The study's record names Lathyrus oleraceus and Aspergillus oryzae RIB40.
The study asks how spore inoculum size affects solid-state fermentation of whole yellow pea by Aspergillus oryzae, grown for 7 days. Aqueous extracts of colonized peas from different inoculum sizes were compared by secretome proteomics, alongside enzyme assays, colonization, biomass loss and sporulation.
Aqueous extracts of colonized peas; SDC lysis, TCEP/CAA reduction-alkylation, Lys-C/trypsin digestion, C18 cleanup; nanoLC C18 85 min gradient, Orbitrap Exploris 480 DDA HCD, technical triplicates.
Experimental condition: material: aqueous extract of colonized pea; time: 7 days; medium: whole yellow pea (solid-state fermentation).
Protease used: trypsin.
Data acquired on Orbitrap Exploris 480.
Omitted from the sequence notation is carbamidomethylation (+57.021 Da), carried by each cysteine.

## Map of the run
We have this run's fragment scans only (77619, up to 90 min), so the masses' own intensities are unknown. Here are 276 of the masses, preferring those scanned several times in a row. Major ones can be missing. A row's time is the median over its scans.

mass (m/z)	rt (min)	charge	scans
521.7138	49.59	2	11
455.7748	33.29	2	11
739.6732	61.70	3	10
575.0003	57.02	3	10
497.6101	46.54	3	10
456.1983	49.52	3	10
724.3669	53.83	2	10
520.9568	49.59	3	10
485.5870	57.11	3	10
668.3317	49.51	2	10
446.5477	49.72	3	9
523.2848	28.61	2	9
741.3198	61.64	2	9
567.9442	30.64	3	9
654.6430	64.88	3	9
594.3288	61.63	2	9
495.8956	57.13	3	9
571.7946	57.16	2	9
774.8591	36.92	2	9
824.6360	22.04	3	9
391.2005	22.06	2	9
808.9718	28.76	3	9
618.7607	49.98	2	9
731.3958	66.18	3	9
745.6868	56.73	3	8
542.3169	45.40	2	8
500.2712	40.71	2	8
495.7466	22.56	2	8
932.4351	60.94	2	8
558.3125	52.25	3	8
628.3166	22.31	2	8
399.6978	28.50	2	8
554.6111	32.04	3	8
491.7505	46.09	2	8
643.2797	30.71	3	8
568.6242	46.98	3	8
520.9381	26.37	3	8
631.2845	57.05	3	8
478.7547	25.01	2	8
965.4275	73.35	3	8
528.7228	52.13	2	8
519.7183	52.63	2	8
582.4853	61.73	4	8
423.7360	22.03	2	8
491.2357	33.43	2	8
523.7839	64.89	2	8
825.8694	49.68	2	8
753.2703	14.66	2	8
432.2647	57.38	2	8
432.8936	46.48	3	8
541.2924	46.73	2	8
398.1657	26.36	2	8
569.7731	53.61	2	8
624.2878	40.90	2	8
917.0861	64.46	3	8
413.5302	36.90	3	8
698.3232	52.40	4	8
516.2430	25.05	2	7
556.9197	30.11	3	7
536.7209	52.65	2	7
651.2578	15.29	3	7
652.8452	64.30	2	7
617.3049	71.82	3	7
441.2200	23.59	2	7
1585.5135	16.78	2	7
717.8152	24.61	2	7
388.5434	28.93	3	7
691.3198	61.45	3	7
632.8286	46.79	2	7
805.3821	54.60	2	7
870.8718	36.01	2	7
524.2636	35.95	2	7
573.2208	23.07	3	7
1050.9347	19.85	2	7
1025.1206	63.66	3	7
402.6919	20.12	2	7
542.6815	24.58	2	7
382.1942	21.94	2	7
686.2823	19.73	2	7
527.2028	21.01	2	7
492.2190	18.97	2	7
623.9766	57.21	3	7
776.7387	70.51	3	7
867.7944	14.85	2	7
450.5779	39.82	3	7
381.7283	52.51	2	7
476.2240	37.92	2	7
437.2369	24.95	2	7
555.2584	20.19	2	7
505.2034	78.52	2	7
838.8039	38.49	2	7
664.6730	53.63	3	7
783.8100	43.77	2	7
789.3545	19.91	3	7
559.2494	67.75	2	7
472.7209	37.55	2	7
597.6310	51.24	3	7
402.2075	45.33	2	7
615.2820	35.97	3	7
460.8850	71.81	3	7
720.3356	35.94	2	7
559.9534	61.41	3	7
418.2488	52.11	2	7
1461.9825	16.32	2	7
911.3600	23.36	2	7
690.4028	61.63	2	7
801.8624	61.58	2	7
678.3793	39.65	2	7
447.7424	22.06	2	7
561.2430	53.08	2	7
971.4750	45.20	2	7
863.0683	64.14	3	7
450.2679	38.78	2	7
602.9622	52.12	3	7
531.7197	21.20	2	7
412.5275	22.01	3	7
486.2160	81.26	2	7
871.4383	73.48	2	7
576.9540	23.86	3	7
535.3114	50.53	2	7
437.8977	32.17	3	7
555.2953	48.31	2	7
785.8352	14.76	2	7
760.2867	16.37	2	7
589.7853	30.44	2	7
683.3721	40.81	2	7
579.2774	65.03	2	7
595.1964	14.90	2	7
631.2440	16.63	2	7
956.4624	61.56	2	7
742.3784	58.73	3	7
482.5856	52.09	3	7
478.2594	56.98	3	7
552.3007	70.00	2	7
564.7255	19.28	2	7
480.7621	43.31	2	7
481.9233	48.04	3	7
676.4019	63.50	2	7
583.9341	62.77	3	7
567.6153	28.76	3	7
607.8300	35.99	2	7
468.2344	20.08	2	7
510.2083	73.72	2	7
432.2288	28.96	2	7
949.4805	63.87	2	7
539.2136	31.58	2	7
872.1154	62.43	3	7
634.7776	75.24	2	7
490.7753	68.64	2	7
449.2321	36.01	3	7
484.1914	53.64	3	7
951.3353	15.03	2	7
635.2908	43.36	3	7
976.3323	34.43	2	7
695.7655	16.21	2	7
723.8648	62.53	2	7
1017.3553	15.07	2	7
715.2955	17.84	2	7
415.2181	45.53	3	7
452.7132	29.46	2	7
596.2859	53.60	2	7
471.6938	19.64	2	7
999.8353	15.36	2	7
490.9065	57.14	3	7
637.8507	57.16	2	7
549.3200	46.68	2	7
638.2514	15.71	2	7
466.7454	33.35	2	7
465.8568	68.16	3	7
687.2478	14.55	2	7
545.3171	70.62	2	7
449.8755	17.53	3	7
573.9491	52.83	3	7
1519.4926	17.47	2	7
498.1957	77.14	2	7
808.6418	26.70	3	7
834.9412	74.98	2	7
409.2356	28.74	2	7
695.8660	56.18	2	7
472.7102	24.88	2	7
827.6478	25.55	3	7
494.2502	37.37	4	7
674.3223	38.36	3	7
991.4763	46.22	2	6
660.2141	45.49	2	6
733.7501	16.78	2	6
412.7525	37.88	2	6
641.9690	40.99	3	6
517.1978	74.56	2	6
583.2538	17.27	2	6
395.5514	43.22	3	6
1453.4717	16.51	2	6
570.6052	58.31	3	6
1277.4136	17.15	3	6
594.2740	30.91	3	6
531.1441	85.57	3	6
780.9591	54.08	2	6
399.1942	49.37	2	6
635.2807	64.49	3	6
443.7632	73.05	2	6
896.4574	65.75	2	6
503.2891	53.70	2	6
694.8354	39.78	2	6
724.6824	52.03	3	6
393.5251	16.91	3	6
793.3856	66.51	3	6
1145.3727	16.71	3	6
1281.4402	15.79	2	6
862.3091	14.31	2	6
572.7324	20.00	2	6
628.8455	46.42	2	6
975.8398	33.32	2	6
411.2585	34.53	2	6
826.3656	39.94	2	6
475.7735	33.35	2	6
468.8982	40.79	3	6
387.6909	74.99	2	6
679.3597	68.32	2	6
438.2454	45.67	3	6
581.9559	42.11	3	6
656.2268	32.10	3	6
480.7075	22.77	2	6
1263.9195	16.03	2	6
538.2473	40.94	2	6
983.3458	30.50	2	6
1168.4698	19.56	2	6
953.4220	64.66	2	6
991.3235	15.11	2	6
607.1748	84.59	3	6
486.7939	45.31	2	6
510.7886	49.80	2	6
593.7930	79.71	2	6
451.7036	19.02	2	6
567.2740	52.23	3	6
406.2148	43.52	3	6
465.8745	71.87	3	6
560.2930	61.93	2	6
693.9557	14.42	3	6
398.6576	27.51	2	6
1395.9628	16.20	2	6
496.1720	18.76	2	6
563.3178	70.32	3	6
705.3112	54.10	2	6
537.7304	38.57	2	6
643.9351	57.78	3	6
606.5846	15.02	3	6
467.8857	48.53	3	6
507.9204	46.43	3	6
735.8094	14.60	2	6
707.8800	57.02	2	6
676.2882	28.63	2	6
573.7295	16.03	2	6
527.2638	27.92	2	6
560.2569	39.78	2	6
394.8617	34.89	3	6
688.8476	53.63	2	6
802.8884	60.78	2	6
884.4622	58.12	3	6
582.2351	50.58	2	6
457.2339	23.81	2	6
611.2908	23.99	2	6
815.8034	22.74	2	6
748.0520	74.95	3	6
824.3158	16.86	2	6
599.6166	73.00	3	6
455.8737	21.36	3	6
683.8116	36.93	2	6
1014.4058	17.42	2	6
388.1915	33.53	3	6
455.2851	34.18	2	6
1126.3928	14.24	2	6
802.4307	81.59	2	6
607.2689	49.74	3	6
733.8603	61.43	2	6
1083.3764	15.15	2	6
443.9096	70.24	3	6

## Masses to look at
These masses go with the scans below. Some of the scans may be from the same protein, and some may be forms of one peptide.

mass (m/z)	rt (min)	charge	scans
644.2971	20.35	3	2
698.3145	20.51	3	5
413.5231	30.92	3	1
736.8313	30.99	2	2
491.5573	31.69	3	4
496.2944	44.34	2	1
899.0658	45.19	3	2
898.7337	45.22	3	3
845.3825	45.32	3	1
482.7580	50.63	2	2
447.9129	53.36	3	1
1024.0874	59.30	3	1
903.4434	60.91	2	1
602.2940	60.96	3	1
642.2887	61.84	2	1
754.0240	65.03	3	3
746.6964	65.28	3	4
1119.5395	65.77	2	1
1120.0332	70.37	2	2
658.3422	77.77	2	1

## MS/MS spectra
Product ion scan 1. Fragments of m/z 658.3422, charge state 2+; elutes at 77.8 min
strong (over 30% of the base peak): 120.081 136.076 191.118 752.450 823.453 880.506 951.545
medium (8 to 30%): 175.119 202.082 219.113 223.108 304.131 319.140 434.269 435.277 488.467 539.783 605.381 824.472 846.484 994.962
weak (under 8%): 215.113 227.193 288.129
Best hit: GGSYAGAFVAFLR
ID confidence: 99%
Close rivals: none close
From: DNA, SC102 (AO090102000079, Q2UB76)
Peak identities:
120.081 Imm-F
136.076 Imm-Y
175.119 y1
191.118 internal AF-CO
202.082 b3
219.113 internal AF
435.277 y3
605.381 y5
752.450 y6
880.506 y8
951.545 y9

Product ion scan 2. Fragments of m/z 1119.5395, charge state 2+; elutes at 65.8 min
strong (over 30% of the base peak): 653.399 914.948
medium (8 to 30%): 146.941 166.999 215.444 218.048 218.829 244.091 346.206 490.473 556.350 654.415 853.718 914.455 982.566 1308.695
Best hit: NEIANCDIYYSELPPLAQK
ID confidence: 90%
Close rivals: none close
From: Neutral protease 2 (AO090010000493, P46076)
Peak identities:
244.091 b2
346.206 y3
556.350 y5
653.399 y6
982.566 y9
1308.695 y11

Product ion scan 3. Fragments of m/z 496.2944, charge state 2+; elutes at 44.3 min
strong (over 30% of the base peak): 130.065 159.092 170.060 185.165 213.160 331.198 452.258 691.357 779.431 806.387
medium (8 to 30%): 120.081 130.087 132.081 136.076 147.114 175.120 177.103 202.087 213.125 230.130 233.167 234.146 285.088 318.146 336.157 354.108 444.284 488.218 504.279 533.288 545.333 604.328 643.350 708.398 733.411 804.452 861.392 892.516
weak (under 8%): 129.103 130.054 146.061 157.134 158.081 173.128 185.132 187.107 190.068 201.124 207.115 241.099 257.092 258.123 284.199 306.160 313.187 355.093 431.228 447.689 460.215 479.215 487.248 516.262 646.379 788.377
Best hit: VLAYTLPSK
ID confidence: 99%
Close rivals: none close
From: Neutral protease 2 (AO090010000493, P46076)
Peak identities:
129.103 y1-H2O
130.087 y1-NH3
136.076 Imm-Y
147.114 y1
185.165 a2
213.160 b2
234.146 y2
284.199 b3
313.187 y3-H2O
318.146 internal AYT-H2O
331.198 y3
336.157 internal AYT
444.284 y4
545.333 y5
708.398 y6
779.431 y7
892.516 y8

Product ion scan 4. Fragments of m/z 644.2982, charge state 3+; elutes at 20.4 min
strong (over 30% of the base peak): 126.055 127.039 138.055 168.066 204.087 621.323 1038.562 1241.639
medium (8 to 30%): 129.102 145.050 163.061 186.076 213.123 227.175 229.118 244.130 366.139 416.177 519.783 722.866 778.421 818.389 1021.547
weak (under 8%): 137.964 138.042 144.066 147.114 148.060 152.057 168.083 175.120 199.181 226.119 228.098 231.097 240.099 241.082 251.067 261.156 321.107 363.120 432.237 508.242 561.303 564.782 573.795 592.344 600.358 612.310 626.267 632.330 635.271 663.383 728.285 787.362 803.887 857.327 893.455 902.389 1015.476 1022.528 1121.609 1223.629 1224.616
Best hit: ILIDHADN[Glycan:HexNAc2Hex3]K
ID confidence: 90%
Close rivals: none close
From: DNA, SC102 (AO090102000079, Q2UB76)
Peak identities:
129.102 y1-H2O
138.055 oxonium HexNAc fragment
144.066 oxonium HexNAc fragment
147.114 y1
168.066 oxonium HexNAc-2H2O
186.076 oxonium HexNAc-H2O
199.181 a2
204.087 oxonium HexNAc
227.175 b2
229.118 internal ID
244.130 y2-NH3
261.156 y2
366.139 oxonium HexHexNAc
519.783 Y0^2
592.344 b5
621.323 Y1^2
663.383 b6
722.866 Y2^2
778.421 b7
803.887 Y3^2
1038.562 Y0
1241.639 Y1

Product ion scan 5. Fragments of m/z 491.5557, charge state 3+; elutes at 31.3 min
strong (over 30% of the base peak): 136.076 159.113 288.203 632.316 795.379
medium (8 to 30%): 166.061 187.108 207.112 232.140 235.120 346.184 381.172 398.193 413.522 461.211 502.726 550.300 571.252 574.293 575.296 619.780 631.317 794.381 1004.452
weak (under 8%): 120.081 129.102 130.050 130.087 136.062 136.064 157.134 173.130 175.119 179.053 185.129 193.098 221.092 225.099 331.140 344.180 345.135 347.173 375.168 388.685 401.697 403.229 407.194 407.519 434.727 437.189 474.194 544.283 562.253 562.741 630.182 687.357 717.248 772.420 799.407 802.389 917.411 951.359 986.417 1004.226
Best hit: YAPHSDDHFDLR
ID confidence: 99%
Close rivals: none close
From: DNA, SC102 (AO090102000079, Q2UB76)
Peak identities:
120.081 Imm-F
136.076 Imm-Y
175.119 y1
207.112 a2
288.203 y2
344.180 y5^2
381.172 y9^3
401.697 y6^2
403.229 y3
413.522 y10^3
502.726 y8^2
550.300 y4
562.253 y9-H2O^2
562.741 y9-NH3^2
571.252 y9^2
619.780 y10^2
687.357 y5
802.389 y6
917.411 y7
986.417 y8-H2O
1004.452 y8

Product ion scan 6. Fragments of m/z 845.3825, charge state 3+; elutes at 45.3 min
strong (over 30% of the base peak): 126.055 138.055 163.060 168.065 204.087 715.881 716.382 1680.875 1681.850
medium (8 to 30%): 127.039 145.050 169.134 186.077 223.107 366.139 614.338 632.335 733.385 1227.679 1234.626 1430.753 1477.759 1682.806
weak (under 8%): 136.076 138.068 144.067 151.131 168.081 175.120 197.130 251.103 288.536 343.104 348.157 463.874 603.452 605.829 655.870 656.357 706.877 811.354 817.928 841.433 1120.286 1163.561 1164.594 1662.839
Best hit: SYPVAN[Glycan:HexNAc2Hex4]LTTENIR selected as M+2
ID confidence: 90%
Close rivals: none close
From: DNA, SC102 (AO090102000079, Q2UB76)
Peak identities:
136.076 Imm-Y
138.055 oxonium HexNAc fragment
144.067 oxonium HexNAc fragment
168.065 oxonium HexNAc-2H2O
169.134 internal PV-CO
175.120 y1
186.077 oxonium HexNAc-H2O
197.130 internal PV
204.087 oxonium HexNAc
223.107 a2
251.103 b2
348.157 b3
366.139 oxonium HexHexNAc
605.829 y11-NH3^2
614.338 y11^2
632.335 y5
733.385 y6
1227.679 y11
1477.759 Y0
1680.875 Y1

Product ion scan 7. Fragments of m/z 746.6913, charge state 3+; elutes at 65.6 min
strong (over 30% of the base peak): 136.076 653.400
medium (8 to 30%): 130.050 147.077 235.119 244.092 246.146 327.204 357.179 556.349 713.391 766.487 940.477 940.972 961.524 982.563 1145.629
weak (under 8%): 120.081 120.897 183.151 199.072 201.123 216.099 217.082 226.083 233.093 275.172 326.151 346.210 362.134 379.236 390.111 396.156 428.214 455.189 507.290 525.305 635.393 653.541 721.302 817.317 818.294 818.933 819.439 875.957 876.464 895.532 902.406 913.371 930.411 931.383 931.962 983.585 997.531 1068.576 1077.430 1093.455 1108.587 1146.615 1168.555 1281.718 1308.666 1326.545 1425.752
Same neutral mass as scan 2, at another charge and at about the same time. Recurring here: scan 2's b2, y3, y5, y6 and y9.
Best hit: NEIANCDIYYSELPPLAQK
ID confidence: 99%
Close rivals: none close
From: Neutral protease 2 (AO090010000493, P46076)
Peak identities:
136.076 Imm-Y
199.072 internal SE-H2O
216.099 a2
217.082 internal SE
226.083 b2-H2O
244.092 b2
275.172 y2
327.204 y6^2
346.210 y3
357.179 b3
379.236 internal PPLA
390.111 internal NCD
428.214 b4
556.349 y5
653.400 y6
766.487 y7
817.317 b7
895.532 y8
902.406 a8
913.371 b8-NH3
930.411 b8
982.563 y9
1093.455 b9
1145.629 y10
1308.666 y11
1326.545 b11-NH3

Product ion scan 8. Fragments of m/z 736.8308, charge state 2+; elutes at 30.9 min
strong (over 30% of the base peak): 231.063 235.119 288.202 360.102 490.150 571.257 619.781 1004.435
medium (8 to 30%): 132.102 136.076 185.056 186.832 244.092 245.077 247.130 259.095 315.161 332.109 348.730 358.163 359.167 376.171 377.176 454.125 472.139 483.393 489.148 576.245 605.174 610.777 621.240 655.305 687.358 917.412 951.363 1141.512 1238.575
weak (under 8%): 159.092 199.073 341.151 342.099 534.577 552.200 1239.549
The same neutral mass as scan 5, at another charge and at about the same time. The peaks in common include scan 5's y2, y5, y7, y8, y9^2 and y10^2.
Best hit: YAPHSDDHFDLR
ID confidence: 99%
Close rivals: none close
From: DNA, SC102 (AO090102000079, Q2UB76)
Peak identities:
136.076 Imm-Y
288.202 y2
571.257 y9^2
610.777 y10-H2O^2
619.781 y10^2
655.305 y11^2
687.358 y5
917.412 y7
1004.435 y8
1141.512 y9
1238.575 y10

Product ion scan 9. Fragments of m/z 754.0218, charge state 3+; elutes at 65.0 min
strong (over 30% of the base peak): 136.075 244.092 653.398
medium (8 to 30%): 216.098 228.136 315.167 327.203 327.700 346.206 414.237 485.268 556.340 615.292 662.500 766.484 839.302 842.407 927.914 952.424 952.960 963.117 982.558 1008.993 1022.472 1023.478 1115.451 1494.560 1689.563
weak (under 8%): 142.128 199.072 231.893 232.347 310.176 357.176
Against scan 2, this peptide measures about 21.98 Da heavier. Recurring here: scan 2's b2, y3, y5, y6 and y9.
Best hit: NEIANCDIYYSELPPLAQK, carrying a sodium ion in place of a proton (+21.982 Da) at an undetermined site
ID confidence: 90%
Close rivals: none close
From: Neutral protease 2 (AO090010000493, P46076)
Peak identities:
136.075 Imm-Y
216.098 a2
244.092 b2
327.203 y6^2
346.206 y3
357.176 b3
556.340 y5
653.398 y6
766.484 y7
839.302 b7
982.558 y9
1008.993 y17^2
1115.451 b9
1494.560 b12

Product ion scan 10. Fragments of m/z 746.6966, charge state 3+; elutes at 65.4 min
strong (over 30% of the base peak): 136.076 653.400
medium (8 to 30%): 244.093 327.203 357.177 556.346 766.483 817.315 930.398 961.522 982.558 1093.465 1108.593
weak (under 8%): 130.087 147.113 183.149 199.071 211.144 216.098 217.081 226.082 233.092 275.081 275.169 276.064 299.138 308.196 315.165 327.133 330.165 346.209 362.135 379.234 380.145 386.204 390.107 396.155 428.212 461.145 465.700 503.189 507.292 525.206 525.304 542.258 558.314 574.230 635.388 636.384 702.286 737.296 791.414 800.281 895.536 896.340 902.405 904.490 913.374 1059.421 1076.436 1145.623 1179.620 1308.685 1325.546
Same neutral mass as scan 2, in a different charge state and at about the same time. The peaks in common include scan 2's b2, y3, y5, y6, y9 and y11.
Best hit: NEIANCDIYYSELPPLAQK
ID confidence: 99%
Close rivals: none close
From: Neutral protease 2 (AO090010000493, P46076)
Peak identities:
130.087 y1-NH3
136.076 Imm-Y
147.113 y1
183.149 internal LP-CO
199.071 internal SE-H2O
211.144 internal LP
216.098 a2
217.081 internal SE
226.082 b2-H2O
244.093 b2
275.081 internal NC
275.169 y2
276.064 internal CD
299.138 internal YY-CO
308.196 internal LPP
327.133 internal YY
327.203 y6^2
330.165 internal SEL
346.209 y3
357.177 b3
362.135 internal YSE-H2O
379.234 internal PPLA
380.145 internal YSE
390.107 internal NCD
428.212 b4
461.145 internal ANCD
503.189 internal NCDI
507.292 internal PPLAQ
542.258 b5
556.346 y5
653.400 y6
702.286 b6
766.483 y7
800.281 b7-NH3
817.315 b7
902.405 a8
913.374 b8-NH3
930.398 b8
982.558 y9
1076.436 b9-NH3
1093.465 b9
1145.623 y10
1308.685 y11
1325.546 b11-H2O
Likely co-fragmented peptide: LSNAFGLEDLSVTK, charge 2, m/z 747.40; its peaks: b3 315.165, b4 386.204, y7 791.414, y9 961.522, y10 1108.593, y11 1179.620

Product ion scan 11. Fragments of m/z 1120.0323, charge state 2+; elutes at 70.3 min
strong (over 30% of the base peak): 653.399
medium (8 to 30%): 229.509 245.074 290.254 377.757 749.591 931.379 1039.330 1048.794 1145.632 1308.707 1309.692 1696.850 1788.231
Relative to scan 10, the neutral mass is about 0.98 Da heavier. The peaks in common include scan 10's y6, y10 and y11. Shifted by that mass: that scan's b2 to 245.074, b8 to 931.379.
Best hit: N[Deamidated]EIANCDIYYSELPPLAQK
ID confidence: 75%
Close rivals: NEIAN[Deamidated]CDIYYSELPPLAQK (10%)
From: Neutral protease 2 (AO090010000493, P46076)
Peak identities for the leading candidate:
245.074 b2
653.399 y6
931.379 b8
1145.632 y10
1308.707 y11
1696.850 y14

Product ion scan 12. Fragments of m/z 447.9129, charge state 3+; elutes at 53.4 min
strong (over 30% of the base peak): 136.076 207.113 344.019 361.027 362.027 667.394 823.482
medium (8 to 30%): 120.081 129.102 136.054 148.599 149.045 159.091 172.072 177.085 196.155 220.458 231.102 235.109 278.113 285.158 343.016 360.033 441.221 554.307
Best hit: AYNGIGVILEHR
ID confidence: 90%
Close rivals: none close
From: DNA, SC102 (AO090102000079, Q2UB76)
Peak identities:
136.076 Imm-Y
172.072 internal NG
207.113 a2
235.109 b2
278.113 internal YN
285.158 internal NGI
441.221 y3
554.307 y4
667.394 y5
823.482 y7

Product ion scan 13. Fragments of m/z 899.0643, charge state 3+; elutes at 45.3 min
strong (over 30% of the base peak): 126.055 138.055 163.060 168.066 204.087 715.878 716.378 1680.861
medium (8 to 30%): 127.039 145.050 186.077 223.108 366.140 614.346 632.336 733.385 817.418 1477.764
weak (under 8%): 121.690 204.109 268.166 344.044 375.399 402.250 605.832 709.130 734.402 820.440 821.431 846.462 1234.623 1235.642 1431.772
Best hit: SYPVAN[Glycan:HexNAc2Hex5]LTTENIR selected as M+1
ID confidence: 90%
Close rivals: none close
From: DNA, SC102 (AO090102000079, Q2UB76)
Peak identities:
138.055 oxonium HexNAc fragment
168.066 oxonium HexNAc-2H2O
186.077 oxonium HexNAc-H2O
204.087 oxonium HexNAc
223.108 a2
268.166 internal PVA
366.140 oxonium HexHexNAc
402.250 y3
605.832 y11-NH3^2
614.346 y11^2
632.336 y5
733.385 y6
846.462 y7
1477.764 Y0
1680.861 Y1

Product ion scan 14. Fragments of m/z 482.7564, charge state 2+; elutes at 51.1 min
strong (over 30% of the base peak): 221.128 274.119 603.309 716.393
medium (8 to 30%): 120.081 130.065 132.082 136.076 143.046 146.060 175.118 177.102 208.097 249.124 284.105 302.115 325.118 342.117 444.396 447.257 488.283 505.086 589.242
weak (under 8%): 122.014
Best hit: TFIDVVDR
ID confidence: 99%
Close rivals: none close
From: DNA, SC102 (AO090102000079, Q2UB76)
Peak identities:
120.081 Imm-F
175.118 y1
221.128 a2
249.124 b2
488.283 y4
603.309 y5
716.393 y6

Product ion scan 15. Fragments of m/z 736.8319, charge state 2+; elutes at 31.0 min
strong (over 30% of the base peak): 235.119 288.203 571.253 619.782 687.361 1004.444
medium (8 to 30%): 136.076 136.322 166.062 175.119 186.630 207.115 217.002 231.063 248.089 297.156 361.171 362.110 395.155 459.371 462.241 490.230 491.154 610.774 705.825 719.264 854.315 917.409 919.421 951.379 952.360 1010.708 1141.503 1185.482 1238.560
The same precursor as scan 8 and at about the same time. The peaks in common include scan 8's y2, y5, y7, y8, y9, y9^2, y10 and y10^2.
Best hit: YAPHSDDHFDLR
ID confidence: 99%
Close rivals: none close
From: DNA, SC102 (AO090102000079, Q2UB76)
Peak identities:
136.076 Imm-Y
175.119 y1
207.115 a2
231.063 internal DD
235.119 internal PH
288.203 y2
571.253 y9^2
610.774 y10-H2O^2
619.782 y10^2
687.361 y5
917.409 y7
1004.444 y8
1141.503 y9
1238.560 y10

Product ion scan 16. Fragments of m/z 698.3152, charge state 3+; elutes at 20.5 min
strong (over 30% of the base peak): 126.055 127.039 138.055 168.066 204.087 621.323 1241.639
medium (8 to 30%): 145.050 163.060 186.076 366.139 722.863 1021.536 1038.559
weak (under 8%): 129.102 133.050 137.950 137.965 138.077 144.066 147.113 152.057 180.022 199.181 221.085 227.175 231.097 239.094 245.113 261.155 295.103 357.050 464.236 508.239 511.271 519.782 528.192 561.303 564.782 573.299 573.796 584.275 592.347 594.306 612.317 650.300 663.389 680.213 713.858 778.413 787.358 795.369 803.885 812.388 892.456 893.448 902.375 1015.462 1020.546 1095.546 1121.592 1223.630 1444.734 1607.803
Best hit: ILIDHADN[Glycan:HexNAc2Hex4]K
ID confidence: 90%
Close rivals: none close
From: DNA, SC102 (AO090102000079, Q2UB76)
Peak identities:
129.102 y1-H2O
138.055 oxonium HexNAc fragment
144.066 oxonium HexNAc fragment
147.113 y1
168.066 oxonium HexNAc-2H2O
186.076 oxonium HexNAc-H2O
199.181 a2
204.087 oxonium HexNAc
227.175 b2
261.155 y2
366.139 oxonium HexHexNAc
519.782 Y0^2
528.192 oxonium Hex2HexNAc
584.275 y5
592.347 b5
621.323 Y1^2
663.389 b6
722.863 Y2^2
778.413 b7
795.369 y7-NH3
803.885 Y3^2
812.388 y7
892.456 b8
1038.559 Y0
1241.639 Y1
1444.734 Y2

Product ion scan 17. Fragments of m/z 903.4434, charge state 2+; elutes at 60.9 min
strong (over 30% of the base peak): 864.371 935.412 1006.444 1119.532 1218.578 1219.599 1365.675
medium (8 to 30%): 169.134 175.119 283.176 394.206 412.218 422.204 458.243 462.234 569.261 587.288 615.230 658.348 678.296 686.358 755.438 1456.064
Best hit: EGGPVFVIAAGETDATDR selected as M+1
ID confidence: 99%
Close rivals: none close
From: DNA, SC102 (AO090102000079, Q2UB76)
Peak identities:
175.119 y1
422.204 b5-H2O
462.234 y4
569.261 b6-H2O
587.288 b6
678.296 y6
686.358 b7
864.371 y8
935.412 y9
1006.444 y10
1119.532 y11
1218.578 y12
1365.675 y13

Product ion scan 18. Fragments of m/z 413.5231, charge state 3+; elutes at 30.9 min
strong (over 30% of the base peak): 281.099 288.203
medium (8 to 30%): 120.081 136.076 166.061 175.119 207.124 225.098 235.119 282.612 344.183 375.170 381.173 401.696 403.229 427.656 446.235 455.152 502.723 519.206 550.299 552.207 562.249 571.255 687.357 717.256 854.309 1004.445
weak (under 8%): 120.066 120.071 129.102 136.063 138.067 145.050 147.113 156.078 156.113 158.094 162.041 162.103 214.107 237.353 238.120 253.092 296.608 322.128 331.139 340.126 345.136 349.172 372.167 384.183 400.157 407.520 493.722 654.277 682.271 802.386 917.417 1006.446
Relative to scan 5, the neutral mass is about 234.10 Da lighter. Shared peaks include that scan's y5^2, y6, y6^2, y7, y8, y8^2, y9^2 and y9^3.
Best hit: PHSDDHFDLR
ID confidence: 99%
Close rivals: none close
From: DNA, SC102 (AO090102000079, Q2UB76)
Peak identities:
120.081 Imm-F
158.094 y1-NH3
175.119 y1
207.124 a2
225.098 internal HS
235.119 b2
253.092 internal DH
288.203 y2
340.126 internal HSD
344.183 y5^2
345.136 b6^2
381.173 y9^3
401.696 y6^2
403.229 y3
407.520 p-H2O^3
455.152 internal HSDD
493.722 y8-H2O^2
502.723 y8^2
550.299 y4
552.207 b5
562.249 y9-H2O^2
571.255 y9^2
687.357 y5
802.386 y6
917.417 y7
1004.445 y8

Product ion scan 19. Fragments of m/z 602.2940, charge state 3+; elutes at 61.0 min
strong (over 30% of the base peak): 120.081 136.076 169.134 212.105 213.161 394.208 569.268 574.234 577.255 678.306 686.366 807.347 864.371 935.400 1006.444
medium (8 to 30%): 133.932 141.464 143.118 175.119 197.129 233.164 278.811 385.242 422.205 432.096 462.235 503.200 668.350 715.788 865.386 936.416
Best hit: EGGPVFVIAAGETDATDR
ID confidence: 90%
Close rivals: none close
From: DNA, SC102 (AO090102000079, Q2UB76)
Peak identities:
120.081 Imm-F
169.134 internal PV-CO
175.119 y1
197.129 internal PV
212.105 internal GGP
213.161 internal VI
422.205 b5-H2O
462.235 y4
569.268 b6-H2O
577.255 y5
678.306 y6
807.347 y7
864.371 y8
935.400 y9
1006.444 y10

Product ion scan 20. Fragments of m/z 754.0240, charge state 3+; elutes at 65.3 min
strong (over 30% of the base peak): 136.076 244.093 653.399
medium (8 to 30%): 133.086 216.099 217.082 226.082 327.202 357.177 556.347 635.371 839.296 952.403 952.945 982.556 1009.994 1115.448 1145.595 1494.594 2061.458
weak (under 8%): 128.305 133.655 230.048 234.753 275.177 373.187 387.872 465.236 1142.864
Best hit: NEIANCDIYYSELPPLAQK + a sodium ion in place of a proton (+21.982 Da) (site open)
ID confidence: 40%
Close rivals: none close
From: Neutral protease 2 (AO090010000493, P46076), if the peptide is right
Peak identities:
136.076 Imm-Y
216.099 a2
217.082 internal SE
226.082 b2-H2O
244.093 b2
327.202 y6^2
357.177 b3
556.347 y5
653.399 y6
839.296 b7
982.556 y9
1115.448 b9
1494.594 b12

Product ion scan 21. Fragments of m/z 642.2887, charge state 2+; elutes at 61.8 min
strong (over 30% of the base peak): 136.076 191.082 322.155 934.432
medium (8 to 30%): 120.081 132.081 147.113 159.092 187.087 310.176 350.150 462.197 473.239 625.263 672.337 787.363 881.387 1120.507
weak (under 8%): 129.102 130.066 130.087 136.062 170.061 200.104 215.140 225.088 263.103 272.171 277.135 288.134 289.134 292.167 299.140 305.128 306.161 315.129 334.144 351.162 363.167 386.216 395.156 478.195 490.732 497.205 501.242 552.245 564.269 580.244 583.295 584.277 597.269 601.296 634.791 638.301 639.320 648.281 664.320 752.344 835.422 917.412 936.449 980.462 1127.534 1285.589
Best hit: YWFDAQYYK
ID confidence: 99%
Close rivals: none close
From: DNA, SC102 (AO090102000079, Q2UB76)
Peak identities:
120.081 Imm-F
129.102 y1-H2O
130.087 y1-NH3
136.076 Imm-Y
147.113 y1
159.092 Imm-W
200.104 internal AQ
263.103 internal FD
292.167 y2-H2O
310.176 y2
315.129 internal DAQ
322.155 a2
350.150 b2
363.167 internal AQY
462.197 internal FDAQ
473.239 y3
478.195 internal DAQY
552.245 y8-NH3^2
584.277 y4-NH3
601.296 y4
672.337 y5
787.363 y6
917.412 y7-NH3
934.432 y7
1120.507 y8

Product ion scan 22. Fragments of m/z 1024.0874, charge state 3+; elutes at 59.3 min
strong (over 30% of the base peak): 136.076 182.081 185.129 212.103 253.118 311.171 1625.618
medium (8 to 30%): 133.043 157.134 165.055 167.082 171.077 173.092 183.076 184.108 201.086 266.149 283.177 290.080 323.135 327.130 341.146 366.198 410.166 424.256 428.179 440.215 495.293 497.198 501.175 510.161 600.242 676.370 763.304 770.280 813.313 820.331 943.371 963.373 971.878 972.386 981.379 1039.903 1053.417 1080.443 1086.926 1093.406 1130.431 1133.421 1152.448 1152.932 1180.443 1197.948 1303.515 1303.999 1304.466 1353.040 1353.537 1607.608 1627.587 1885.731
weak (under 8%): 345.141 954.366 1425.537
Best hit: EAGSTSGGSTTYHCNDPYGYCEPNVLAY
ID confidence: 90%
Close rivals: none close
From: Neutral protease 2 (AO090010000493, P46076)
Peak identities:
133.043 Imm-C(cam)
136.076 Imm-Y
157.134 internal LA-CO
173.092 a2
182.081 y1
183.076 b2-H2O
184.108 internal PN-CO
185.129 internal LA
201.086 b2
212.103 internal PN
253.118 y2
290.080 internal CE
311.171 internal PNV
323.135 internal EPN-H2O
327.130 b4-H2O
341.146 internal EPN
345.141 b4
366.198 y3
424.256 internal PNVL
428.179 b5-H2O
440.215 internal EPNV
495.293 internal PNVLA
501.175 internal CEPN
676.370 y6
770.280 internal PYGYCE
813.313 b16^2
943.371 b18^2
963.373 b19-NH3^2
971.878 b19^2
972.386 b19^2 iso1
1053.417 b20^2
1133.421 b21^2
1197.948 b22^2
1303.515 b24^2
1353.040 b25^2
1353.537 b25^2 iso1
1607.608 b16-H2O
1625.618 b16
1885.731 b18

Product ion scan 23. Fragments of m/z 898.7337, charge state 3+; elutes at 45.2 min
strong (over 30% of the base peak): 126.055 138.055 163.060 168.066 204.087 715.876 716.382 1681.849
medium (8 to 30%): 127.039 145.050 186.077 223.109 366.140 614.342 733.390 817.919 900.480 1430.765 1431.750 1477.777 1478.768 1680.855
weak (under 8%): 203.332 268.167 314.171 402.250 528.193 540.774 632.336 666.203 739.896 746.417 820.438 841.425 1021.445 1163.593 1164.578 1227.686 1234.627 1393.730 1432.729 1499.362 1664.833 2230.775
Best hit: SYPVAN[Glycan:HexNAc2Hex5]LTTENIR
ID confidence: 90%
Close rivals: none close
From: DNA, SC102 (AO090102000079, Q2UB76)
Peak identities:
138.055 oxonium HexNAc fragment
168.066 oxonium HexNAc-2H2O
186.077 oxonium HexNAc-H2O
204.087 oxonium HexNAc
223.109 a2
268.167 internal PVA
366.140 oxonium HexHexNAc
402.250 y3
528.193 oxonium Hex2HexNAc
614.342 y11^2
632.336 y5
733.390 y6
1227.686 y11
1477.777 Y0
1478.768 Y0 iso1
1680.855 Y1

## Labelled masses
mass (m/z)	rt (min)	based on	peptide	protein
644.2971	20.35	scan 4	ILIDHADN[Glycan:HexNAc2Hex3]K	DNA, SC102 (Q2UB76)
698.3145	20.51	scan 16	ILIDHADN[Glycan:HexNAc2Hex4]K	DNA, SC102 (Q2UB76)
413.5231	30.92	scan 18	PHSDDHFDLR	DNA, SC102 (Q2UB76)
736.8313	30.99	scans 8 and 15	YAPHSDDHFDLR	DNA, SC102 (Q2UB76)
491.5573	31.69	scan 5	YAPHSDDHFDLR	DNA, SC102 (Q2UB76)
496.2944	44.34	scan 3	VLAYTLPSK	AO090010000493
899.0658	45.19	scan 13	SYPVAN[Glycan:HexNAc2Hex5]LTTENIR selected as M+1	DNA, SC102 (Q2UB76)
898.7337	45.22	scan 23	SYPVAN[Glycan:HexNAc2Hex5]LTTENIR	DNA, SC102 (Q2UB76)
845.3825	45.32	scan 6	SYPVAN[Glycan:HexNAc2Hex4]LTTENIR selected as M+2	DNA, SC102 (Q2UB76)
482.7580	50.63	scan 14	TFIDVVDR	DNA, SC102 (Q2UB76)
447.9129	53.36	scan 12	AYNGIGVILEHR	DNA, SC102 (Q2UB76)
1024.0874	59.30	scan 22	EAGSTSGGSTTYHCNDPYGYCEPNVLAY	AO090010000493
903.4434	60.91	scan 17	EGGPVFVIAAGETDATDR selected as M+1	DNA, SC102 (Q2UB76)
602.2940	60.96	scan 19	EGGPVFVIAAGETDATDR	DNA, SC102 (Q2UB76)
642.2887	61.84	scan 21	YWFDAQYYK	DNA, SC102 (Q2UB76)
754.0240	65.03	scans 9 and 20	NEIANCDIYYSELPPLAQK + a sodium ion in place of a proton (+21.982 Da) (site open)	AO090010000493
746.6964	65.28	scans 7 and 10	NEIANCDIYYSELPPLAQK	AO090010000493
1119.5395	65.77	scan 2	NEIANCDIYYSELPPLAQK	AO090010000493
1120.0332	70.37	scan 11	N[Deamidated]EIANCDIYYSELPPLAQK (uncertain)	AO090010000493
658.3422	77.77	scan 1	GGSYAGAFVAFLR	DNA, SC102 (Q2UB76)

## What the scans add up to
- Scans 1, 4, 5, 6, 8, 12, 13, 14, 15, 16, 17, 18, 19, 21 and 23: 9 peptides of DNA, SC102 (AO090102000079, Q2UB76). These scans cover residues 72-110, 125-136, 141-153, 192-204 and 248-264 of its 573 residues.
- Scans 2, 3, 7, 9, 10, 11 and 22: 3 peptides of Neutral protease 2 (AO090010000493, P46076). These scans cover residues 240-291 of its 352 residues. Scan 20 may belong here too.